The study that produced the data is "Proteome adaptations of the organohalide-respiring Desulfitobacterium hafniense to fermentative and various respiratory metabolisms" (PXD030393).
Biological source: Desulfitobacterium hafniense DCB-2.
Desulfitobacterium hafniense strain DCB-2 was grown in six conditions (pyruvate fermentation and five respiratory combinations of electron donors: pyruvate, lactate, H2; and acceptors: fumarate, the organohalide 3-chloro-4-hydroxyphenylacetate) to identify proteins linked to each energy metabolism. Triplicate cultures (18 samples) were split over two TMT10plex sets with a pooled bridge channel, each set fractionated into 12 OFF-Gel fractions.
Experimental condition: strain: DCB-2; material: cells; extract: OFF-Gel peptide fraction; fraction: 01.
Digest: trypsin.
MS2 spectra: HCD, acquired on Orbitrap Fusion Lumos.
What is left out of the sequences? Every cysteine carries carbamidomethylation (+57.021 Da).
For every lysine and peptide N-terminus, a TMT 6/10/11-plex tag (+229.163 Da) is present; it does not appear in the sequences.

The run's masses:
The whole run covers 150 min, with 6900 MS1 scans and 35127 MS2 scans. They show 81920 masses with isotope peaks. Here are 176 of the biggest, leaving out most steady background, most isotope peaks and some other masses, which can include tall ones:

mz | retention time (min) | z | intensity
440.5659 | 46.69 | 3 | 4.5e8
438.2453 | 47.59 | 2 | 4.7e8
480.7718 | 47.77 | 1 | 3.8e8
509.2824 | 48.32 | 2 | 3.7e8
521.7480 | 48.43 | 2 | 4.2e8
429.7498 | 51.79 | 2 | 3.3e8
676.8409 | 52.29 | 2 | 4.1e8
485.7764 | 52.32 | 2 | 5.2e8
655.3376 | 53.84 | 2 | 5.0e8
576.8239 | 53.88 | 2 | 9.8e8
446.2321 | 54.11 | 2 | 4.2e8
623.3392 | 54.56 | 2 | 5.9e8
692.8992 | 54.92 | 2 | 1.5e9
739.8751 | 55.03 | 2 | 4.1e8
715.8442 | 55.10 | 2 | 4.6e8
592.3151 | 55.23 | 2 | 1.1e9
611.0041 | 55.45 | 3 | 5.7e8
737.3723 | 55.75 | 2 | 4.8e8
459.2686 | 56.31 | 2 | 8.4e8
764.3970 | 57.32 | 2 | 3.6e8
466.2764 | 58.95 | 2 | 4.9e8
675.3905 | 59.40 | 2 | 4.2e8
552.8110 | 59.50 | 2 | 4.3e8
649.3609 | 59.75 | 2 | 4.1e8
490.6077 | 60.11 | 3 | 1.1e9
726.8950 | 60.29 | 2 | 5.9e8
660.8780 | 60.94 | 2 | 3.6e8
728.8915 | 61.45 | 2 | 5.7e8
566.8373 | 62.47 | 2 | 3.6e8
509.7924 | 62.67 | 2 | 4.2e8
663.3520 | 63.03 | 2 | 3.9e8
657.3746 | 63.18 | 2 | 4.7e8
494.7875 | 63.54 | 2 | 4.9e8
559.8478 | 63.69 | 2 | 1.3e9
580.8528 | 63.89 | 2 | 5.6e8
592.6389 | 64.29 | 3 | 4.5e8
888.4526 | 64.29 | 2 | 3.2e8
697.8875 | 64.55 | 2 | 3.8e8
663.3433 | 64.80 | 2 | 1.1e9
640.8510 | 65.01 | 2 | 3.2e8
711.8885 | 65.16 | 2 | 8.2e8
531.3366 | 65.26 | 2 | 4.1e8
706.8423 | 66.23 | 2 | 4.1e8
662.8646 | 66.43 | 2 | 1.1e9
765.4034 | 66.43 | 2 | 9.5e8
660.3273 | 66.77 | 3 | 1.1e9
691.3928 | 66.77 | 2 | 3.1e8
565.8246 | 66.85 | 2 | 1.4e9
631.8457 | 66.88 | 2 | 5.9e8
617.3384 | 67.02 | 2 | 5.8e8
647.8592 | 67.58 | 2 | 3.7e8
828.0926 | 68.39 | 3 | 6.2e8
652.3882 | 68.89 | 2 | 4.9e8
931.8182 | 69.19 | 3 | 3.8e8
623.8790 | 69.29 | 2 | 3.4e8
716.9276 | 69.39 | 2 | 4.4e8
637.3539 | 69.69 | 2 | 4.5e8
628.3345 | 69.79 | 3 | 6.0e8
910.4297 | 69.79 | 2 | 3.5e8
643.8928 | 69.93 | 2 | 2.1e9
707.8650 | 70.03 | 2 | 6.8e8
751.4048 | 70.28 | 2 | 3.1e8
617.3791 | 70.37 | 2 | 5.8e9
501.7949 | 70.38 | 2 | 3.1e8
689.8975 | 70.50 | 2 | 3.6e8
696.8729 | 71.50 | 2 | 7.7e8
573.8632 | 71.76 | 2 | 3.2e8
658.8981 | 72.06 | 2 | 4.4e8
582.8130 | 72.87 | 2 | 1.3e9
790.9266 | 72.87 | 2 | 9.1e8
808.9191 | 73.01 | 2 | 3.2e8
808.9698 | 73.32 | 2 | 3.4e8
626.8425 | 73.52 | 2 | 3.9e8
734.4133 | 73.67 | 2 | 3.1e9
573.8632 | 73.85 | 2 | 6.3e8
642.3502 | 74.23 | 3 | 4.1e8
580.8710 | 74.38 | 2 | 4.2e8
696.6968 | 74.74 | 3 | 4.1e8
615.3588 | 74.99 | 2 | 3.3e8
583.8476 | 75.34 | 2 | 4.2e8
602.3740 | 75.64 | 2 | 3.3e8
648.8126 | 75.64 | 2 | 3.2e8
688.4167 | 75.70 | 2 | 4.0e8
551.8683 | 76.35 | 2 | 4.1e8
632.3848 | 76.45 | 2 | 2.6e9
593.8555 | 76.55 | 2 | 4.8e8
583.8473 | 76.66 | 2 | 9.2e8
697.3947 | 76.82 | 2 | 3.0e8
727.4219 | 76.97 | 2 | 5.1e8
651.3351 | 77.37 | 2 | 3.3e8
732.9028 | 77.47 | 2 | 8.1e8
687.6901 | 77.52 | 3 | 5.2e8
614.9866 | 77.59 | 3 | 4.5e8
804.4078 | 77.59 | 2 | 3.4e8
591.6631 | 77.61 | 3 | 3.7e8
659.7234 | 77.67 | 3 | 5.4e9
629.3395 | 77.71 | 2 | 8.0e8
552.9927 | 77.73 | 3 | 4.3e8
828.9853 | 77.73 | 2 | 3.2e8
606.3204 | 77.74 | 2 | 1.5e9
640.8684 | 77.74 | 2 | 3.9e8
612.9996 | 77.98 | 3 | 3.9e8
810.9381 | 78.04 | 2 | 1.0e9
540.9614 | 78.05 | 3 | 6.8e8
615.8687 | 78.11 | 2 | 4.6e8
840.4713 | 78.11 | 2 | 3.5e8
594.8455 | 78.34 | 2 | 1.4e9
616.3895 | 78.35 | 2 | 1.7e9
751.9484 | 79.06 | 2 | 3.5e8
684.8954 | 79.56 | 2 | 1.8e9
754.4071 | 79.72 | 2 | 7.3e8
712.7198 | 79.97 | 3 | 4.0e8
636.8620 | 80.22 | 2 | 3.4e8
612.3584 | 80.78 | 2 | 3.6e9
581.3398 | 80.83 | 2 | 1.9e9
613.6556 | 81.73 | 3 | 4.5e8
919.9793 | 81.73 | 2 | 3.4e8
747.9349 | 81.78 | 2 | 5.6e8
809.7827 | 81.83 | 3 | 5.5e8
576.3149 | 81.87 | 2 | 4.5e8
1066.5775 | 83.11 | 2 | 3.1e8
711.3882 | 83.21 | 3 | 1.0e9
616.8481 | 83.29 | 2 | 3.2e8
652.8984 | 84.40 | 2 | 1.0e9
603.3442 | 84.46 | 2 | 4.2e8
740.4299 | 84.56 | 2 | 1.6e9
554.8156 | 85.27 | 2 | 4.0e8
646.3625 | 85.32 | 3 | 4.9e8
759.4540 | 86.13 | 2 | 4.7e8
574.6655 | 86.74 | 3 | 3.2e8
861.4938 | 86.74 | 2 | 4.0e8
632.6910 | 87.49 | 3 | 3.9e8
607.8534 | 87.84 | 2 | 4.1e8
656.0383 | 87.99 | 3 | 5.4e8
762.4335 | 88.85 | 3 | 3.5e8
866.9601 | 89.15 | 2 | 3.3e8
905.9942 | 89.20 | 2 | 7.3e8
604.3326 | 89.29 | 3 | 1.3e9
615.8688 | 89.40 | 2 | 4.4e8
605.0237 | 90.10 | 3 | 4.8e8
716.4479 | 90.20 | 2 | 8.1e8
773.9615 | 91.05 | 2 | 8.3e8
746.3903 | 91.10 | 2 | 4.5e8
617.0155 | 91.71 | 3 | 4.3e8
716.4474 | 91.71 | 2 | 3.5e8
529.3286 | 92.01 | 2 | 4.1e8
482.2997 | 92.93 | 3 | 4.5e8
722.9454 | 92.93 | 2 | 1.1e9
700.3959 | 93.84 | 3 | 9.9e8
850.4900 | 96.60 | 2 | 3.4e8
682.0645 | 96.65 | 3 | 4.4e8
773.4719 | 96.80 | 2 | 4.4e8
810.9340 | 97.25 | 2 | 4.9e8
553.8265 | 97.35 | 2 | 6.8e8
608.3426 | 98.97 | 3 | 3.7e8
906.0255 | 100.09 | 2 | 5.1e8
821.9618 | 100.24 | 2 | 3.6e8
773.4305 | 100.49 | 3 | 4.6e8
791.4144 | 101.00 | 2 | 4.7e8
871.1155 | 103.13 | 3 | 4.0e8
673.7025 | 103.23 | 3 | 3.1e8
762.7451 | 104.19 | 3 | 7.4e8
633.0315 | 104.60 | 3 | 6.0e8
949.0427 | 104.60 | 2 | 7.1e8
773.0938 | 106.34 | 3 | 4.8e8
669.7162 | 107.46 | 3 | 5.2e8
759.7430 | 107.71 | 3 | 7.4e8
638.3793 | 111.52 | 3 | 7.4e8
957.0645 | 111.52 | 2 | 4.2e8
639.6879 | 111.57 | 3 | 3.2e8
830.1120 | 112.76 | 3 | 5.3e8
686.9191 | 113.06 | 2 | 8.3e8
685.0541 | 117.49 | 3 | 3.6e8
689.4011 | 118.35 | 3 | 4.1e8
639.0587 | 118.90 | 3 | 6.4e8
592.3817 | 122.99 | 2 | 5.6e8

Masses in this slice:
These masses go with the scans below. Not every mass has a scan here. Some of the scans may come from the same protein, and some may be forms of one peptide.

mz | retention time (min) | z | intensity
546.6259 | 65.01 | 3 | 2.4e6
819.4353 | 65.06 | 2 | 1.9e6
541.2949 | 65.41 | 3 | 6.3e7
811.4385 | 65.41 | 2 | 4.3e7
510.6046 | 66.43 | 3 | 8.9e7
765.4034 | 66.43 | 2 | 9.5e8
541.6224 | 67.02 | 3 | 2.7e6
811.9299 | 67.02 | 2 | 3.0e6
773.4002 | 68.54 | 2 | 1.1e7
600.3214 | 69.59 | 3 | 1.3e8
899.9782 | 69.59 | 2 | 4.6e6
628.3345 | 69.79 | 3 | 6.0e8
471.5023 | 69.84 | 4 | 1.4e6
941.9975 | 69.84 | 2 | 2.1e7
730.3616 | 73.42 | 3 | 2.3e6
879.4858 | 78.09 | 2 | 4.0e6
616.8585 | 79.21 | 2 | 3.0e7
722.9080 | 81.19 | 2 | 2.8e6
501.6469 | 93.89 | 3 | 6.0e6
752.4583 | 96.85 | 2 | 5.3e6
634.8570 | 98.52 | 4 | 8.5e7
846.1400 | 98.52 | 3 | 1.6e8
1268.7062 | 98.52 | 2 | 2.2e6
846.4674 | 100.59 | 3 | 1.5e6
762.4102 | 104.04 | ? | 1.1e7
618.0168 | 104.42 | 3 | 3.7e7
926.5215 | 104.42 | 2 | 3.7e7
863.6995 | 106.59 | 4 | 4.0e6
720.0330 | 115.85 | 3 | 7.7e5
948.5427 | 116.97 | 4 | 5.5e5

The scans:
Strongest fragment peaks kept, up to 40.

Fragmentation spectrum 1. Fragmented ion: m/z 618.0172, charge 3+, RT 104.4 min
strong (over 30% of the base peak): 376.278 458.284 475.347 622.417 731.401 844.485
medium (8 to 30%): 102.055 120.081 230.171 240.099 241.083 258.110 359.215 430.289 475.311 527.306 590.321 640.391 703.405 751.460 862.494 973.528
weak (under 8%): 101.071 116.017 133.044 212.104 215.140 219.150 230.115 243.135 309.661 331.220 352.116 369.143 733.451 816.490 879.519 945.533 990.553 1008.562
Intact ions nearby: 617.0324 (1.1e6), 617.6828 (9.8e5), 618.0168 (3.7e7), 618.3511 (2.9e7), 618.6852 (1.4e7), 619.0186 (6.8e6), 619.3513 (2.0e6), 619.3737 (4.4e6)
Likeliest peptide: EVCLLEQEFVK, probability 0.99
Source protein: Elongation factor Ts (tsf, B8FRG4)
Assigned peaks:
imm(Q): 101.071
imm(E): 102.055
imm(F): 120.081
imm(C(cam)): 133.044
LE-CO internal: 215.140
EQ-CO internal: 230.115
whole tag: 230.171
EQ-H2O internal: 240.099
LE internal: 243.135
EQ internal: 258.110
a1: 331.220
b1: 359.215
y1: 376.278
a2: 430.289
b2: 458.284
y2: 475.347
a3: 590.321
y3: 622.417
a4: 703.405
b4: 731.401
y4-H2O: 733.451
y4: 751.460
a5: 816.490
b5: 844.485
y5-NH3: 862.494
y5: 879.519
a6: 945.533
b6: 973.528
y6-H2O: 990.553
y6: 1008.562

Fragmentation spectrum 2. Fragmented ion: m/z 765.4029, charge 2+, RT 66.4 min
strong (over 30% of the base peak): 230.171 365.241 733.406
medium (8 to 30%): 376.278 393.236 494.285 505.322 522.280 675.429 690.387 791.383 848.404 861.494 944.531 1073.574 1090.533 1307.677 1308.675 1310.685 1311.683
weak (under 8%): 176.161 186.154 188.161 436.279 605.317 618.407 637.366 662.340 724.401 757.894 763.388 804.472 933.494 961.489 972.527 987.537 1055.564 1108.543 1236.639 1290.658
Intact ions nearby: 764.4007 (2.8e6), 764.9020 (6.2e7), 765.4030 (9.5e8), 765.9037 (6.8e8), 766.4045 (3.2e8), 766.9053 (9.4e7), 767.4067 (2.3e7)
Likeliest peptide: YEM(ox)GEGIEK, probability 0.99
Source protein: Elongation factor Ts (tsf, B8FRG4)
Assigned peaks:
whole tag: 230.171
a1: 365.241
y1: 376.278
b1: 393.236
a2: 494.285
y2: 505.322
b2: 522.280
b3-CH4SO: 605.317
y3: 618.407
b4-CH4SO: 662.340
y4: 675.429
precursor-CH4SO(2+): 733.406
b5-CH4SO: 791.383
y5: 804.472
b6-CH4SO: 848.404
y6: 861.494
y7-CH4SO: 944.531
b7-CH4SO: 961.489
y8-CH4SO: 1073.574
b8-CH4SO: 1090.533

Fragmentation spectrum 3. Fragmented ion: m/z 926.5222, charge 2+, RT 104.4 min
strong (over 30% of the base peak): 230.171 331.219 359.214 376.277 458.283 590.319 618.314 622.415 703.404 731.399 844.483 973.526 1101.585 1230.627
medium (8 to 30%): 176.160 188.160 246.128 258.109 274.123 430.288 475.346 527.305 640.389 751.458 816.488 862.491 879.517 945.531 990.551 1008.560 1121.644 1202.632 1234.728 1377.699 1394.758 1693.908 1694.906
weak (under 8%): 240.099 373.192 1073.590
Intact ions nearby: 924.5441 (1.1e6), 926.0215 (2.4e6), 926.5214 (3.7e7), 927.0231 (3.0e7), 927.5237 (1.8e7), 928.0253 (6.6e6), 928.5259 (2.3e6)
The same neutral mass as scan 1, at another charge and at about the same time. Shared peaks include that scan's b5, b6, y1, y2, y3, y4, y5 and y6.
Likeliest peptide: EVCLLEQEFVK, probability 0.99
Source protein: Elongation factor Ts (tsf, B8FRG4)
Assigned peaks:
whole tag: 230.171
EQ-H2O internal: 240.099
CL-CO internal: 246.128
EQ internal: 258.109
CL internal: 274.123
a1: 331.219
b1: 359.214
VCL internal: 373.192
y1: 376.277
a2: 430.288
b2: 458.283
y2: 475.346
a3: 590.319
b3: 618.314
y3: 622.415
a4: 703.404
b4: 731.399
y4: 751.458
a5: 816.488
b5: 844.483
y5-NH3: 862.491
y5: 879.517
a6: 945.531
b6: 973.526
y6-H2O: 990.551
y6: 1008.560
a7: 1073.590
b7: 1101.585
y7: 1121.644
a8: 1202.632
b8: 1230.627
y8: 1234.728
b9: 1377.699
y9: 1394.758

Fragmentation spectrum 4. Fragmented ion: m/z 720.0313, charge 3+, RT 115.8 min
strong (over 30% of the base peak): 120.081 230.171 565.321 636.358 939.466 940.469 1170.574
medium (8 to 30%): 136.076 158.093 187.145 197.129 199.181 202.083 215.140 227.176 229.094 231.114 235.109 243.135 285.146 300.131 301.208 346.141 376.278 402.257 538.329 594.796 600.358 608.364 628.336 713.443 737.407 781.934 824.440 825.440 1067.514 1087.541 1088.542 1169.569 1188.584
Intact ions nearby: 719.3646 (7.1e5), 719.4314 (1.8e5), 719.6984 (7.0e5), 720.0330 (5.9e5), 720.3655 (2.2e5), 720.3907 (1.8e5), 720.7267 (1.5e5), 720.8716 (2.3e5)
Likeliest peptide: unassigned

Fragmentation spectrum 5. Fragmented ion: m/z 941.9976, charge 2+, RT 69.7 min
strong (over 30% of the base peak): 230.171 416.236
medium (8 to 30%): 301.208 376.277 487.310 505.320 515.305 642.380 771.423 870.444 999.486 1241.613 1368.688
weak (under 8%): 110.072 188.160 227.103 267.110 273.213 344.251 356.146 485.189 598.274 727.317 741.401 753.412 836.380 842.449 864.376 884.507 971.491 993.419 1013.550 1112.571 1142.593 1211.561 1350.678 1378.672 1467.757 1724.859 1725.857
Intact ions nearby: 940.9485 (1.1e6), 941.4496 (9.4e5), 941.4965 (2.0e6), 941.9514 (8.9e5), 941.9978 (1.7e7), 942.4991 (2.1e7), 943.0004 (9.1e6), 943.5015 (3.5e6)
Likeliest peptide: ADVPEEELEHEK, probability 0.99
Source protein: Elongation factor Ts (tsf, B8FRG4)
Assigned peaks:
imm(H): 110.072
PE internal: 227.103
whole tag: 230.171
EH internal: 267.110
a1: 273.213
b1: 301.208
PEE internal: 356.146
y1: 376.277
b2: 416.236
PEEE internal: 485.189
a3: 487.310
y2: 505.320
b3: 515.305
PEEEL internal: 598.274
y3: 642.380
PEEELE internal: 727.317
b5: 741.401
y4-H2O: 753.412
y4: 771.423
a6: 842.449
b6: 870.444
y5: 884.507
a7: 971.491
b7: 999.486
y6: 1013.550
b8: 1112.571
y7: 1142.593
b9: 1241.613
y9-H2O: 1350.678
y9: 1368.688
b10: 1378.672
y10: 1467.757

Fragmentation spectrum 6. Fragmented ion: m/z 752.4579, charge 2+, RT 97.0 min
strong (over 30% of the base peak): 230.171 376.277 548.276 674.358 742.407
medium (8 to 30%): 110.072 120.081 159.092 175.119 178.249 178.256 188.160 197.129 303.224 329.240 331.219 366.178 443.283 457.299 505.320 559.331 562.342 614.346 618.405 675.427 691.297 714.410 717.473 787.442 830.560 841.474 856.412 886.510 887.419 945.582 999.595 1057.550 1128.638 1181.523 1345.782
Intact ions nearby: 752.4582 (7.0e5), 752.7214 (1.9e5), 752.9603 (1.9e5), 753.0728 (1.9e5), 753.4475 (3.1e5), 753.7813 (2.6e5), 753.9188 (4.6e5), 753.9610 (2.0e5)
Likeliest peptide: TIN(deam)DLVLEK, probability 0.98
Source protein: Elongation factor Ts (tsf, B8FRG4)
Assigned peaks:
whole tag: 230.171
a1: 303.224
b1: 331.219
y1: 376.277
y2: 505.320
b3: 559.331
y3: 618.405
b4: 674.358
y4: 717.473
b5: 787.442
y5: 830.560
b6: 886.510
y6: 945.582
b7: 999.595
b8: 1128.638

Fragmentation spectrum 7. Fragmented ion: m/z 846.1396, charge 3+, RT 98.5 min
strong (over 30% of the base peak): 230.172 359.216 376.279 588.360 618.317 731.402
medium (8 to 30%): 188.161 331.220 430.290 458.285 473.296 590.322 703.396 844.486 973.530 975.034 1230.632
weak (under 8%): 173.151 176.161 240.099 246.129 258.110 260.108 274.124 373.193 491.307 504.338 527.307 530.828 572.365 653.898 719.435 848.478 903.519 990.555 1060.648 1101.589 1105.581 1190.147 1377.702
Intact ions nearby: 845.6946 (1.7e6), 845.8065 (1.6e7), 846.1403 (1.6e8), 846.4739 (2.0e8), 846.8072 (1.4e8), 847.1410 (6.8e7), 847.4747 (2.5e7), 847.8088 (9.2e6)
Compared with scan 3, the neutral mass is about 684.37 Da heavier. Recurring here: scan 3's b3, b4, b5, b6, b7, b8, b9 and y1.
Likeliest peptide: EVCLLEQEFVKDPDK, probability 0.99
Source protein: Elongation factor Ts (tsf, B8FRG4)
Assigned peaks:
whole tag: 230.172
EQ-H2O internal: 240.099
CL-CO internal: 246.129
EQ internal: 258.110
VC internal: 260.108
CL internal: 274.124
a1: 331.220
b1: 359.216
VCL internal: 373.193
y1: 376.279
a2: 430.290
b2: 458.285
y2-H2O: 473.296
y2: 491.307
y5(2+): 530.828
VKD internal: 572.365
y3: 588.360
a3: 590.322
b3: 618.317
y7(2+): 653.898
FVKD internal: 719.435
b4: 731.402
b5: 844.486
y11(2+): 903.519
b6: 973.530
b12(2+): 975.034
y5: 1060.648
b7: 1101.589
b8: 1230.632
b9: 1377.702

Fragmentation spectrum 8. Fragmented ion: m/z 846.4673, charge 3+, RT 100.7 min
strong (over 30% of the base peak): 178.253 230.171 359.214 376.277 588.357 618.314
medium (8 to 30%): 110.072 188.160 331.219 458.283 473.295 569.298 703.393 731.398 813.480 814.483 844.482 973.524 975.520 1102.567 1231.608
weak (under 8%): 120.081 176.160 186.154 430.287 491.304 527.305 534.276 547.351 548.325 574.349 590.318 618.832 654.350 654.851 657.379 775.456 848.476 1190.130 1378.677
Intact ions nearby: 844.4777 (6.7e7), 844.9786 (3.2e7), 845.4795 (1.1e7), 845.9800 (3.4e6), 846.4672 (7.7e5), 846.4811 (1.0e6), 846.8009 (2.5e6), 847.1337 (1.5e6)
Against scan 7, this peptide measures about 0.98 Da heavier. The peaks in common include scan 7's b2, b3, b4, b5, b6, y1, y2 and y3. Shifted by that mass, divided by the ion's charge: scan 7's b7 to 1102.567, b8 to 1231.608, b9 to 1378.677, b12(2+) to 975.520.
Likeliest peptide: EVCLLEQ(deam)EFVKDPDK, probability 0.99
Source protein: Elongation factor Ts (tsf, B8FRG4)
Assigned peaks:
imm(F): 120.081
whole tag: 230.171
a1: 331.219
b1: 359.214
y1: 376.277
a2: 430.287
b2: 458.283
y2-H2O: 473.295
y2: 491.304
y3: 588.357
a3: 590.318
b3: 618.314
b4: 731.398
b5: 844.482
b6: 973.524
b12(2+): 975.520
b7: 1102.567
b8: 1231.608
b9: 1378.677

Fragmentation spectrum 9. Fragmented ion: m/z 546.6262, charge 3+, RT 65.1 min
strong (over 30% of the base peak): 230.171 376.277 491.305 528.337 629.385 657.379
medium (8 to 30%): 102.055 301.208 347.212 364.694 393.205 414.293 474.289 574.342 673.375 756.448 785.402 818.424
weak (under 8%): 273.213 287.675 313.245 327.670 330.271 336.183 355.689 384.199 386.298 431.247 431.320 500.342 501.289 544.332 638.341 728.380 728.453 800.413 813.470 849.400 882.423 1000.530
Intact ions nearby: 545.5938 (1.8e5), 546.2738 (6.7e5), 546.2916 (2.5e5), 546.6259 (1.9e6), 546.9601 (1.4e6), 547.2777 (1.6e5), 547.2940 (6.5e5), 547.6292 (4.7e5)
Likeliest peptide: ALNEVGGNM(diox)DK, probability 0.90
Source protein: Elongation factor Ts (tsf, B8FRG4)
Assigned peaks:
imm(E): 102.055
whole tag: 230.171
a1: 273.213
b1: 301.208
y3(2+): 327.670
y1: 376.277
a2: 386.298
b2: 414.293
y2: 491.305
a3: 500.342
b3: 528.337
a4: 629.385
b4: 657.379
a5: 728.453
b5: 756.448
b6: 813.470
y6: 882.423

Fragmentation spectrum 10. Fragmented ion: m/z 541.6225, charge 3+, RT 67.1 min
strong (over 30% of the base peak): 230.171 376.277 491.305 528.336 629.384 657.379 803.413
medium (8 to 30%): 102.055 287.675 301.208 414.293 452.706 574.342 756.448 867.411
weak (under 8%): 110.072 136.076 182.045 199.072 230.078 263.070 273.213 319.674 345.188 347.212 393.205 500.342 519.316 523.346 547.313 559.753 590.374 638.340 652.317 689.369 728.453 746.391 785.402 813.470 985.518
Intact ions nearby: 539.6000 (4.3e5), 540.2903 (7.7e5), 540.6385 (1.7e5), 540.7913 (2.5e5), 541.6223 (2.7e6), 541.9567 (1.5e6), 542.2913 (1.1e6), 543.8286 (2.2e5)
Relative to scan 9, the neutral mass is about 15.01 Da lighter. The peaks in common include that scan's b1, b2, b3, b4, b5, b6, y1 and y2. Shifted by that mass: scan 9's y6 to 867.411.
Likeliest peptide: ALNEVGGN(deam)M(ox)DK, probability 0.98
Source protein: Elongation factor Ts (tsf, B8FRG4)
Assigned peaks:
imm(E): 102.055
GGN(deam) internal: 230.078
whole tag: 230.171
N(deam)M(ox) internal: 263.070
a1: 273.213
y3-CH4SO(2+): 287.675
b1: 301.208
y3(2+): 319.674
y1: 376.277
b2: 414.293
y2: 491.305
a3: 500.342
b3: 528.336
y3-CH4SO: 574.342
a4: 629.384
y3: 638.340
b4: 657.379
y4-CH4SO: 689.369
a5: 728.453
y5-CH4SO: 746.391
b5: 756.448
y6-CH4SO: 803.413
b6: 813.470
y6: 867.411
b8: 985.518

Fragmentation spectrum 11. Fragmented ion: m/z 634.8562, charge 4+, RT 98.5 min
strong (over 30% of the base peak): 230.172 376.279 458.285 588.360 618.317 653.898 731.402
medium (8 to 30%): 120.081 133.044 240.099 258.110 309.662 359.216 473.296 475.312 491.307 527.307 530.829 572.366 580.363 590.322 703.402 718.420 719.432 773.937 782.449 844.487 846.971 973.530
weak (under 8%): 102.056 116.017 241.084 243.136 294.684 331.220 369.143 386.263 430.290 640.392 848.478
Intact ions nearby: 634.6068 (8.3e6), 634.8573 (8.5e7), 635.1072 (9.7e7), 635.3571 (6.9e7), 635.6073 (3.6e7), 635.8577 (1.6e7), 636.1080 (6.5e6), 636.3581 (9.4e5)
The same neutral mass as scan 7, at another charge and at about the same time. The peaks in common include scan 7's b4, b5, b6, y1, y2, y3, y5(2+) and y7(2+).
Likeliest peptide: EVCLLEQEFVKDPDK, probability 0.99
Source protein: Elongation factor Ts (tsf, B8FRG4)
Assigned peaks:
imm(E): 102.056
imm(F): 120.081
imm(C(cam)): 133.044
whole tag: 230.172
EQ-H2O internal: 240.099
LE internal: 243.136
EQ internal: 258.110
y3(2+): 294.684
a1: 331.220
b1: 359.216
y1: 376.279
a2: 430.290
b2: 458.285
y2-H2O: 473.296
y2: 491.307
y5(2+): 530.829
VKD internal: 572.366
y6(2+): 580.363
y3: 588.360
a3: 590.322
b3: 618.317
y7(2+): 653.898
a4: 703.402
y8(2+): 718.420
FVKD internal: 719.432
b4: 731.402
y9-NH3(2+): 773.937
y9(2+): 782.449
b5: 844.487
y10(2+): 846.971
b6: 973.530

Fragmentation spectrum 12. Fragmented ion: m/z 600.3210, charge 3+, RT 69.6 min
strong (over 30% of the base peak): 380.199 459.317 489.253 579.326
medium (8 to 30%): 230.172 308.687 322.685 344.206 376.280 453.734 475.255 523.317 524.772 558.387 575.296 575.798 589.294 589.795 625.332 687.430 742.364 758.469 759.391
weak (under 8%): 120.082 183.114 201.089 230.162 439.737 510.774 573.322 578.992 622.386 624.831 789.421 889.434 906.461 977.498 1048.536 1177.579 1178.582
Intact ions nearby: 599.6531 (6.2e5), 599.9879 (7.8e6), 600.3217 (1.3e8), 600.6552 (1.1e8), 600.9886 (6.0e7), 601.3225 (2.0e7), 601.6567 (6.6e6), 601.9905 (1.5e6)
Likeliest peptide: REEDFAAEVM(ox)K, probability 0.99
Source protein: Elongation factor Ts (tsf, B8FRG4)
Assigned peaks:
imm(F): 120.082
AE internal: 201.089
whole tag: 230.172
b3(2+): 322.685
y1: 376.280
b4(2+): 380.199
b5(2+): 453.734
y2-CH4SO: 459.317
b6(2+): 489.253
y2: 523.317
b7(2+): 524.772
y3-CH4SO: 558.387
precursor-CH4SO(3+): 578.992
b8(2+): 589.294
b8(2+) 13C: 589.795
y3: 622.386
y4-CH4SO: 687.430
b4-NH3: 742.364
y5-CH4SO: 758.469
b4: 759.391
b5-NH3: 889.434
b5: 906.461
b6: 977.498
b7: 1048.536
b8: 1177.579
b8 13C: 1178.582

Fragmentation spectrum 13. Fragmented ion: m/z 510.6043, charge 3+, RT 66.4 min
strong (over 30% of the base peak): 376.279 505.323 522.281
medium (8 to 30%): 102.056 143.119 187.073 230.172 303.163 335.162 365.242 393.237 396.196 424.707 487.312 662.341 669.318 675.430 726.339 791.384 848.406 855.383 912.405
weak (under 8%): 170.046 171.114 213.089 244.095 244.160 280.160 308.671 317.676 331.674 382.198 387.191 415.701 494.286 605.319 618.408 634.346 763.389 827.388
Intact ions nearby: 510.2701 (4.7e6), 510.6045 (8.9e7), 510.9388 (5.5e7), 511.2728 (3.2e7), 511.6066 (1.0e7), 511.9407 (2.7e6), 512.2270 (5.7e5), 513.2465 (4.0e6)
The same neutral mass as scan 2, at another charge and at about the same time. The peaks in common include that scan's b1, b2, y1, y2, y3 and y4.
Likeliest peptide: YEM(ox)GEGIEK, probability 0.99
Source protein: Elongation factor Ts (tsf, B8FRG4)
Assigned peaks:
imm(E): 102.056
GI-CO internal: 143.119
GI internal: 171.114
GE internal: 187.073
whole tag: 230.172
GEG internal: 244.095
y2-H2O(2+): 244.160
a1: 365.242
y1: 376.279
b1: 393.237
y2-H2O: 487.312
a2: 494.286
y2: 505.323
b2: 522.281
b3-CH4SO: 605.319
y3: 618.408
b4-CH4SO: 662.341
b3: 669.318
y4: 675.430
b4: 726.339
b5-CH4SO: 791.384
a5: 827.388
b6-CH4SO: 848.406
b5: 855.383
b6: 912.405

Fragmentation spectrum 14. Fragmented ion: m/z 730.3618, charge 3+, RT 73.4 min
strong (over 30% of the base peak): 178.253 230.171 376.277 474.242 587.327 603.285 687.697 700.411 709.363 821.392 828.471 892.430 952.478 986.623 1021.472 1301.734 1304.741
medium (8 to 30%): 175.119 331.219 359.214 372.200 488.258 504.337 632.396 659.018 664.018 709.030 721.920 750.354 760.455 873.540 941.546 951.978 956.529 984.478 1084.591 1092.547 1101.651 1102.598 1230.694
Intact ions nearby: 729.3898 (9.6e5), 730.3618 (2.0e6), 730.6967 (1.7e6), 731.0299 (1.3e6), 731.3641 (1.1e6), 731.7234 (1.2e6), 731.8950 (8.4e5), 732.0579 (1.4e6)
Likeliest peptide: EEDFAAEVM(ox)KEM(ox)NR, probability 0.99
Source protein: Elongation factor Ts (tsf, B8FRG4)
Assigned peaks:
y1: 175.119
whole tag: 230.171
a1: 331.219
b1: 359.214
y3-CH4SO: 372.200
b2: 488.258
b3: 603.285
precursor-CH4SO(3+): 709.030
precursor-CH4SO(3+) 13C: 709.363
b4: 750.354
b5: 821.392
b6: 892.430
b7: 1021.472

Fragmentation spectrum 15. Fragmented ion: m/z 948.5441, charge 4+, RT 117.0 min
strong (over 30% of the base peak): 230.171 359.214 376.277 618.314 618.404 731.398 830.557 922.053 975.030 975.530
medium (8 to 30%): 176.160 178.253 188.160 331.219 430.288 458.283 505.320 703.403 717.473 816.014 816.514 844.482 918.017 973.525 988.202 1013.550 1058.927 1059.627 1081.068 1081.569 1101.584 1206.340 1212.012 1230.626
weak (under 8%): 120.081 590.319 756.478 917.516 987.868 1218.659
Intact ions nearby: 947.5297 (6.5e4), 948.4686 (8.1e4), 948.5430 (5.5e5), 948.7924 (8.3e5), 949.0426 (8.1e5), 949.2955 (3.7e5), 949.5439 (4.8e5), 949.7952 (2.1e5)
Relative to scan 7, the neutral mass is about 1254.75 Da heavier. Recurring here: scan 7's b3, b4, b5, b6, b7, b8, b12(2+) and y1.
Likeliest peptide: EVCLLEQEFVKDPDKTINDLVLEK, probability 0.99
Source protein: Elongation factor Ts (tsf, B8FRG4)
Assigned peaks:
imm(F): 120.081
whole tag: 230.171
a1: 331.219
b1: 359.214
y1: 376.277
a2: 430.288
b2: 458.283
y2: 505.320
a3: 590.319
b3: 618.314
y3: 618.404
a4: 703.403
y4: 717.473
b4: 731.398
y10(2+): 816.014
y10(2+) 13C: 816.514
y5: 830.557
b5: 844.482
b11(2+): 917.516
b11(2+) 13C: 918.017
y12(2+): 922.053
b6: 973.525
b12(2+): 975.030
b12(2+) 13C: 975.530
b19(3+): 987.868
y7: 1059.627
b14(2+): 1081.068
b14(2+) 13C: 1081.569
b7: 1101.584
b8: 1230.626

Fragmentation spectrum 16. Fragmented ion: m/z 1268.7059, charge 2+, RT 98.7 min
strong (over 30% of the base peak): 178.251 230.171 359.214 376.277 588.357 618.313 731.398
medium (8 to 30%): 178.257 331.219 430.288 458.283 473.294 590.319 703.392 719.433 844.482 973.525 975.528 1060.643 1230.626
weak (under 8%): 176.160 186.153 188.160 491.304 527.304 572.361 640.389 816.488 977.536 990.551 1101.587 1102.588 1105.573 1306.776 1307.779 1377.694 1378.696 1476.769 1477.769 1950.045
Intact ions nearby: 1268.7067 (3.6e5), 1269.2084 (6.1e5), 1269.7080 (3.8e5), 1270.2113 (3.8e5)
Same neutral mass as scan 7, in a different charge state and at about the same time. Recurring here: scan 7's b6, b7, b8, b9, y1, y2, y3 and y5.
Likeliest peptide: EVCLLEQEFVKDPDK, probability 0.99
Source protein: Elongation factor Ts (tsf, B8FRG4)
Assigned peaks:
whole tag: 230.171
a1: 331.219
b1: 359.214
y1: 376.277
a2: 430.288
b2: 458.283
y2-H2O: 473.294
y2: 491.304
VKD internal: 572.361
y3: 588.357
a3: 590.319
b3: 618.313
FVKD internal: 719.433
b4: 731.398
a5: 816.488
b5: 844.482
b6: 973.525
y5: 1060.643
b7: 1101.587
b7 13C: 1102.588
b8: 1230.626
y7: 1306.776
b9: 1377.694
b9 13C: 1378.696
b10: 1476.769
b10 13C: 1477.769

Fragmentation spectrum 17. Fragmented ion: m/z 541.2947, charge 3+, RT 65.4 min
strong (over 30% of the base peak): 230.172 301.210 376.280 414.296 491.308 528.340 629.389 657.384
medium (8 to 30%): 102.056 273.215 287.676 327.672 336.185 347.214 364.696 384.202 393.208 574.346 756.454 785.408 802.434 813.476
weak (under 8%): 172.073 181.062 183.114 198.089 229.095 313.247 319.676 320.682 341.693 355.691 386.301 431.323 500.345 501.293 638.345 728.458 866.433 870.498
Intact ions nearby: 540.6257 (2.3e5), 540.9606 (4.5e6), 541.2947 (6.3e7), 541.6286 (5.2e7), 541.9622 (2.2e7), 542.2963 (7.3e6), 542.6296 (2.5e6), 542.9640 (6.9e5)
Compared with scan 10, the neutral mass is about 0.98 Da lighter. Shared peaks include that scan's b3, b4, b5, b6, y1, y2, y3 and y3(2+). Moved by the same mass: scan 10's y6 to 866.433.
Likeliest peptide: ALNEVGGNM(ox)DK, probability 0.99
Source protein: Elongation factor Ts (tsf, B8FRG4)
Assigned peaks:
imm(E): 102.056
GN internal: 172.073
GGN internal: 229.095
whole tag: 230.172
a1: 273.215
y3-CH4SO(2+): 287.676
b1: 301.210
y3(2+): 319.676
y1: 376.280
a2: 386.301
b2: 414.296
y2: 491.308
a3: 500.345
b3: 528.340
y3-CH4SO: 574.346
a4: 629.389
y3: 638.345
b4: 657.384
a5: 728.458
b5: 756.454
y6-CH4SO: 802.434
b6: 813.476
y6: 866.433
b7: 870.498

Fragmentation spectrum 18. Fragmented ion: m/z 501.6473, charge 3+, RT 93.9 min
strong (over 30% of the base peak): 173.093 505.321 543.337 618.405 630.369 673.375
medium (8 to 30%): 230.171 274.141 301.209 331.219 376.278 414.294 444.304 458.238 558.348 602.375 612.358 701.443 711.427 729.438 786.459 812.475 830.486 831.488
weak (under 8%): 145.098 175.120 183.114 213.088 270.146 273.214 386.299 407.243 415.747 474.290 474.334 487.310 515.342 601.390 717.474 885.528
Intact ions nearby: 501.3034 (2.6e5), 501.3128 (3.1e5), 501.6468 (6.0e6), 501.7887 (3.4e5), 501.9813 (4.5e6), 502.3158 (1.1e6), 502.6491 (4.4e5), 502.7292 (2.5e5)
Against scan 6, this peptide measures about 0.98 Da lighter. Recurring here: that scan's b1, y1, y2, y3 and y4. Moved by the same mass: that scan's b3 to 558.348, b4 to 673.375, b5 to 786.459, b6 to 885.528.
Likeliest peptide: TINDLVLEK, probability 0.99
Source protein: Elongation factor Ts (tsf, B8FRG4)
Assigned peaks:
whole tag: 230.171
b1: 331.219
y1: 376.278
b2: 444.304
y2-H2O: 487.310
y2: 505.321
b3: 558.348
y3: 618.405
b4: 673.375
y4: 717.474
b5: 786.459
b6: 885.528

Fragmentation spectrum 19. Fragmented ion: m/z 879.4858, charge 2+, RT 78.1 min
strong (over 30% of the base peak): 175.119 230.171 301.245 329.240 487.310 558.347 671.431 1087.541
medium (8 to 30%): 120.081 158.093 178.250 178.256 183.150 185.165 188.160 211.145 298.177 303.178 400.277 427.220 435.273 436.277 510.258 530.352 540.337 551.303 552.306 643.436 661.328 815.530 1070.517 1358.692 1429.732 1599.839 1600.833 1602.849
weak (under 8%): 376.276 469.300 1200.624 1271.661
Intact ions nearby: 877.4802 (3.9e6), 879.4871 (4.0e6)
Likeliest peptide: VASAIPLSETQEQR, probability 0.99
Source protein: ATP synthase subunit delta (atpH, B8FZ37)
Assigned peaks:
y1-NH3: 158.093
y1: 175.119
IP-CO internal: 183.150
IP internal: 211.145
whole tag: 230.171
PLS internal: 298.177
a1: 301.245
y2: 303.178
b1: 329.240
b2: 400.277
PLSE internal: 427.220
b3-H2O: 469.300
b3: 487.310
a4: 530.352
b4-H2O: 540.337
b4: 558.347
a5: 643.436
y5: 661.328
b5: 671.431
y9-NH3: 1070.517
y9: 1087.541
y10: 1200.624
y11: 1271.661
y12: 1358.692
y13: 1429.732

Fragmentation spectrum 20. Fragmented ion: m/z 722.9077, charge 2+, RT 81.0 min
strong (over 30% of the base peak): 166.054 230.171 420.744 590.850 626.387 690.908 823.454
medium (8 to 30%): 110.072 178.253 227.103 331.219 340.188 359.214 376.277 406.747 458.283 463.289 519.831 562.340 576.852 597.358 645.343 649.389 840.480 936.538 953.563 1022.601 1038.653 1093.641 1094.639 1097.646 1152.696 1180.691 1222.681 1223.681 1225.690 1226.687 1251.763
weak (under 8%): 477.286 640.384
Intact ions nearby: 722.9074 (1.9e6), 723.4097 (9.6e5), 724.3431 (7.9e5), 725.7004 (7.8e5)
Likeliest peptide: EVRPELIGGVM(ox), probability 0.99
Source protein: ATP synthase subunit delta (atpH, B8FZ37)
Assigned peaks:
y1: 166.054
whole tag: 230.171
a1: 331.219
PEL internal: 340.188
b1: 359.214
b5(2+): 420.744
b2: 458.283
b6(2+): 477.286
b8(2+): 562.340
b9(2+): 590.850
b3-NH3: 597.358
b10(2+): 640.384
precursor-CH4SO(2+): 690.908
b5-NH3: 823.454
b5: 840.480
b6-NH3: 936.538
b6: 953.563
y10-CH4SO: 1022.601
a9: 1152.696
b9: 1180.691

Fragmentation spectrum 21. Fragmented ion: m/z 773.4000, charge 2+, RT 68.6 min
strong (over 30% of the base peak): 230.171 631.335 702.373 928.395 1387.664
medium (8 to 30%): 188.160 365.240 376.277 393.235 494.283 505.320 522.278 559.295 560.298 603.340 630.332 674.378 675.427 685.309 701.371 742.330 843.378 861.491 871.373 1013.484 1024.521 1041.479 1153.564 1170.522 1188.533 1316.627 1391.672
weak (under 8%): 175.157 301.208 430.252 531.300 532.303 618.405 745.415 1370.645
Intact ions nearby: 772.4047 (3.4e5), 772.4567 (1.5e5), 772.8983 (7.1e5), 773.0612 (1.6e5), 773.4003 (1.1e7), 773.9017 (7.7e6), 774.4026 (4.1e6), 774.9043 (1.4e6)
Against scan 2, the neutral mass is about 15.99 Da heavier. Shared peaks include scan 2's b1, b2, y1, y2, y3, y4 and y6.
Likeliest peptide: YEM(diox)GEGIEK, probability 0.90
Source protein: Elongation factor Ts (tsf, B8FRG4)
Assigned peaks:
whole tag: 230.171
a1: 365.240
y1: 376.277
b1: 393.235
a2: 494.283
y2: 505.320
b2: 522.278
y3: 618.405
y4: 675.427
b3: 685.309
b4: 742.330
a5: 843.378
y6: 861.491
b5: 871.373
b6: 928.395
a7: 1013.484
y7: 1024.521
b7: 1041.479
y8: 1153.564
b8: 1170.522

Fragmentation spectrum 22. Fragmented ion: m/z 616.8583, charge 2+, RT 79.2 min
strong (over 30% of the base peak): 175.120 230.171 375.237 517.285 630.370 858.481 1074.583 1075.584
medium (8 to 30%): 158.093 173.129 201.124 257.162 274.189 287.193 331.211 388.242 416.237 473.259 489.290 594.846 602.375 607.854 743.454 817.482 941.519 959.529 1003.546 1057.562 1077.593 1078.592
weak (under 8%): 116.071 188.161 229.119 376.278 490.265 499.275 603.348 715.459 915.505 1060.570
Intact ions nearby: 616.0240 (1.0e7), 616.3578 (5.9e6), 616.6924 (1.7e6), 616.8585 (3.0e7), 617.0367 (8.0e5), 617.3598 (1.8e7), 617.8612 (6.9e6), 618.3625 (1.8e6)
Likeliest peptide: GETLLDTVR, probability 0.99
Source protein: Aspartate carbamoyltransferase catalytic subunit (pyrB, B8FT13)
Assigned peaks:
y1-NH3: 158.093
TV-CO internal: 173.129
y1: 175.120
TV internal: 201.124
LD internal: 229.119
whole tag: 230.171
y2-NH3: 257.162
y2: 274.189
b1: 287.193
y3: 375.237
a2: 388.242
b2: 416.237
a3: 489.290
y4: 490.265
b3-H2O: 499.275
b3: 517.285
a4: 602.375
y5: 603.348
precursor-H2O(2+): 607.854
b4: 630.370
a5: 715.459
b5: 743.454
y7: 817.482
b6: 858.481
b7-H2O: 941.519
b7: 959.529

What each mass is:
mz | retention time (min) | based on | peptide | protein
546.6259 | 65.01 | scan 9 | ALNEVGGNM(diox)DK | tsf
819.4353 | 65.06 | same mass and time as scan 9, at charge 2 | ALNEVGGNM(diox)DK | tsf
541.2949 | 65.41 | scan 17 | ALNEVGGNM(ox)DK | tsf
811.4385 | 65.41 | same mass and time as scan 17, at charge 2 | ALNEVGGNM(ox)DK | tsf
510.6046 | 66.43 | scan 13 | YEM(ox)GEGIEK | tsf
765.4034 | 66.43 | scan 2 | YEM(ox)GEGIEK | tsf
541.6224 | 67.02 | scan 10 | ALNEVGGN(deam)M(ox)DK | tsf
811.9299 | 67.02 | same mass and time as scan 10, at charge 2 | ALNEVGGN(deam)M(ox)DK | tsf
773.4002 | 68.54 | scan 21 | YEM(diox)GEGIEK | tsf
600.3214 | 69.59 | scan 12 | REEDFAAEVM(ox)K | tsf
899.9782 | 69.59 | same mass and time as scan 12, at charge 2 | REEDFAAEVM(ox)K | tsf
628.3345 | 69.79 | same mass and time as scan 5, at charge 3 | ADVPEEELEHEK | tsf
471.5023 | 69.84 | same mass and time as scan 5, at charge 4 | ADVPEEELEHEK | tsf
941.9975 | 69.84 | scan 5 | ADVPEEELEHEK | tsf
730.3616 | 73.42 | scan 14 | EEDFAAEVM(ox)KEM(ox)NR | tsf
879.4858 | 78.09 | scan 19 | VASAIPLSETQEQR | atpH
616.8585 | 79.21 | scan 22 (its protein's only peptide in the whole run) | GETLLDTVR | pyrB (rests on one peptide)
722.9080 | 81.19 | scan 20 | EVRPELIGGVM(ox) | atpH
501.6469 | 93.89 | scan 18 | TINDLVLEK | tsf
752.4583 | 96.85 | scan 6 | TIN(deam)DLVLEK | tsf
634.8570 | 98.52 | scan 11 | EVCLLEQEFVKDPDK | tsf
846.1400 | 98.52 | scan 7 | EVCLLEQEFVKDPDK | tsf
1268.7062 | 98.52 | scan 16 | EVCLLEQEFVKDPDK | tsf
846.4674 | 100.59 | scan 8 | EVCLLEQ(deam)EFVKDPDK | tsf
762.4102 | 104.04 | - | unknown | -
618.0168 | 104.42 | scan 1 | EVCLLEQEFVK | tsf
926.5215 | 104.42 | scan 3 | EVCLLEQEFVK | tsf
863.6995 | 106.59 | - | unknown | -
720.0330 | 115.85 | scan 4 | unknown | -
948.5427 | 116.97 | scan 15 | EVCLLEQEFVKDPDKTINDLVLEK | tsf

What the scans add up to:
- Scans 1, 2, 3, 5, 6, 7, 8, 9, 10, 11, 12, 13, 14, 15, 16, 17, 18 and 21: 9 peptides of Elongation factor Ts (tsf, B8FRG4). These scans cover residues 26-36, 113-124, 155-178 and 194-217 of its 217 residues.
- Scans 19 and 20: 2 peptides of ATP synthase subunit delta (atpH, B8FZ37). These scans cover residues 111-124 and 142-152 of its 178 residues.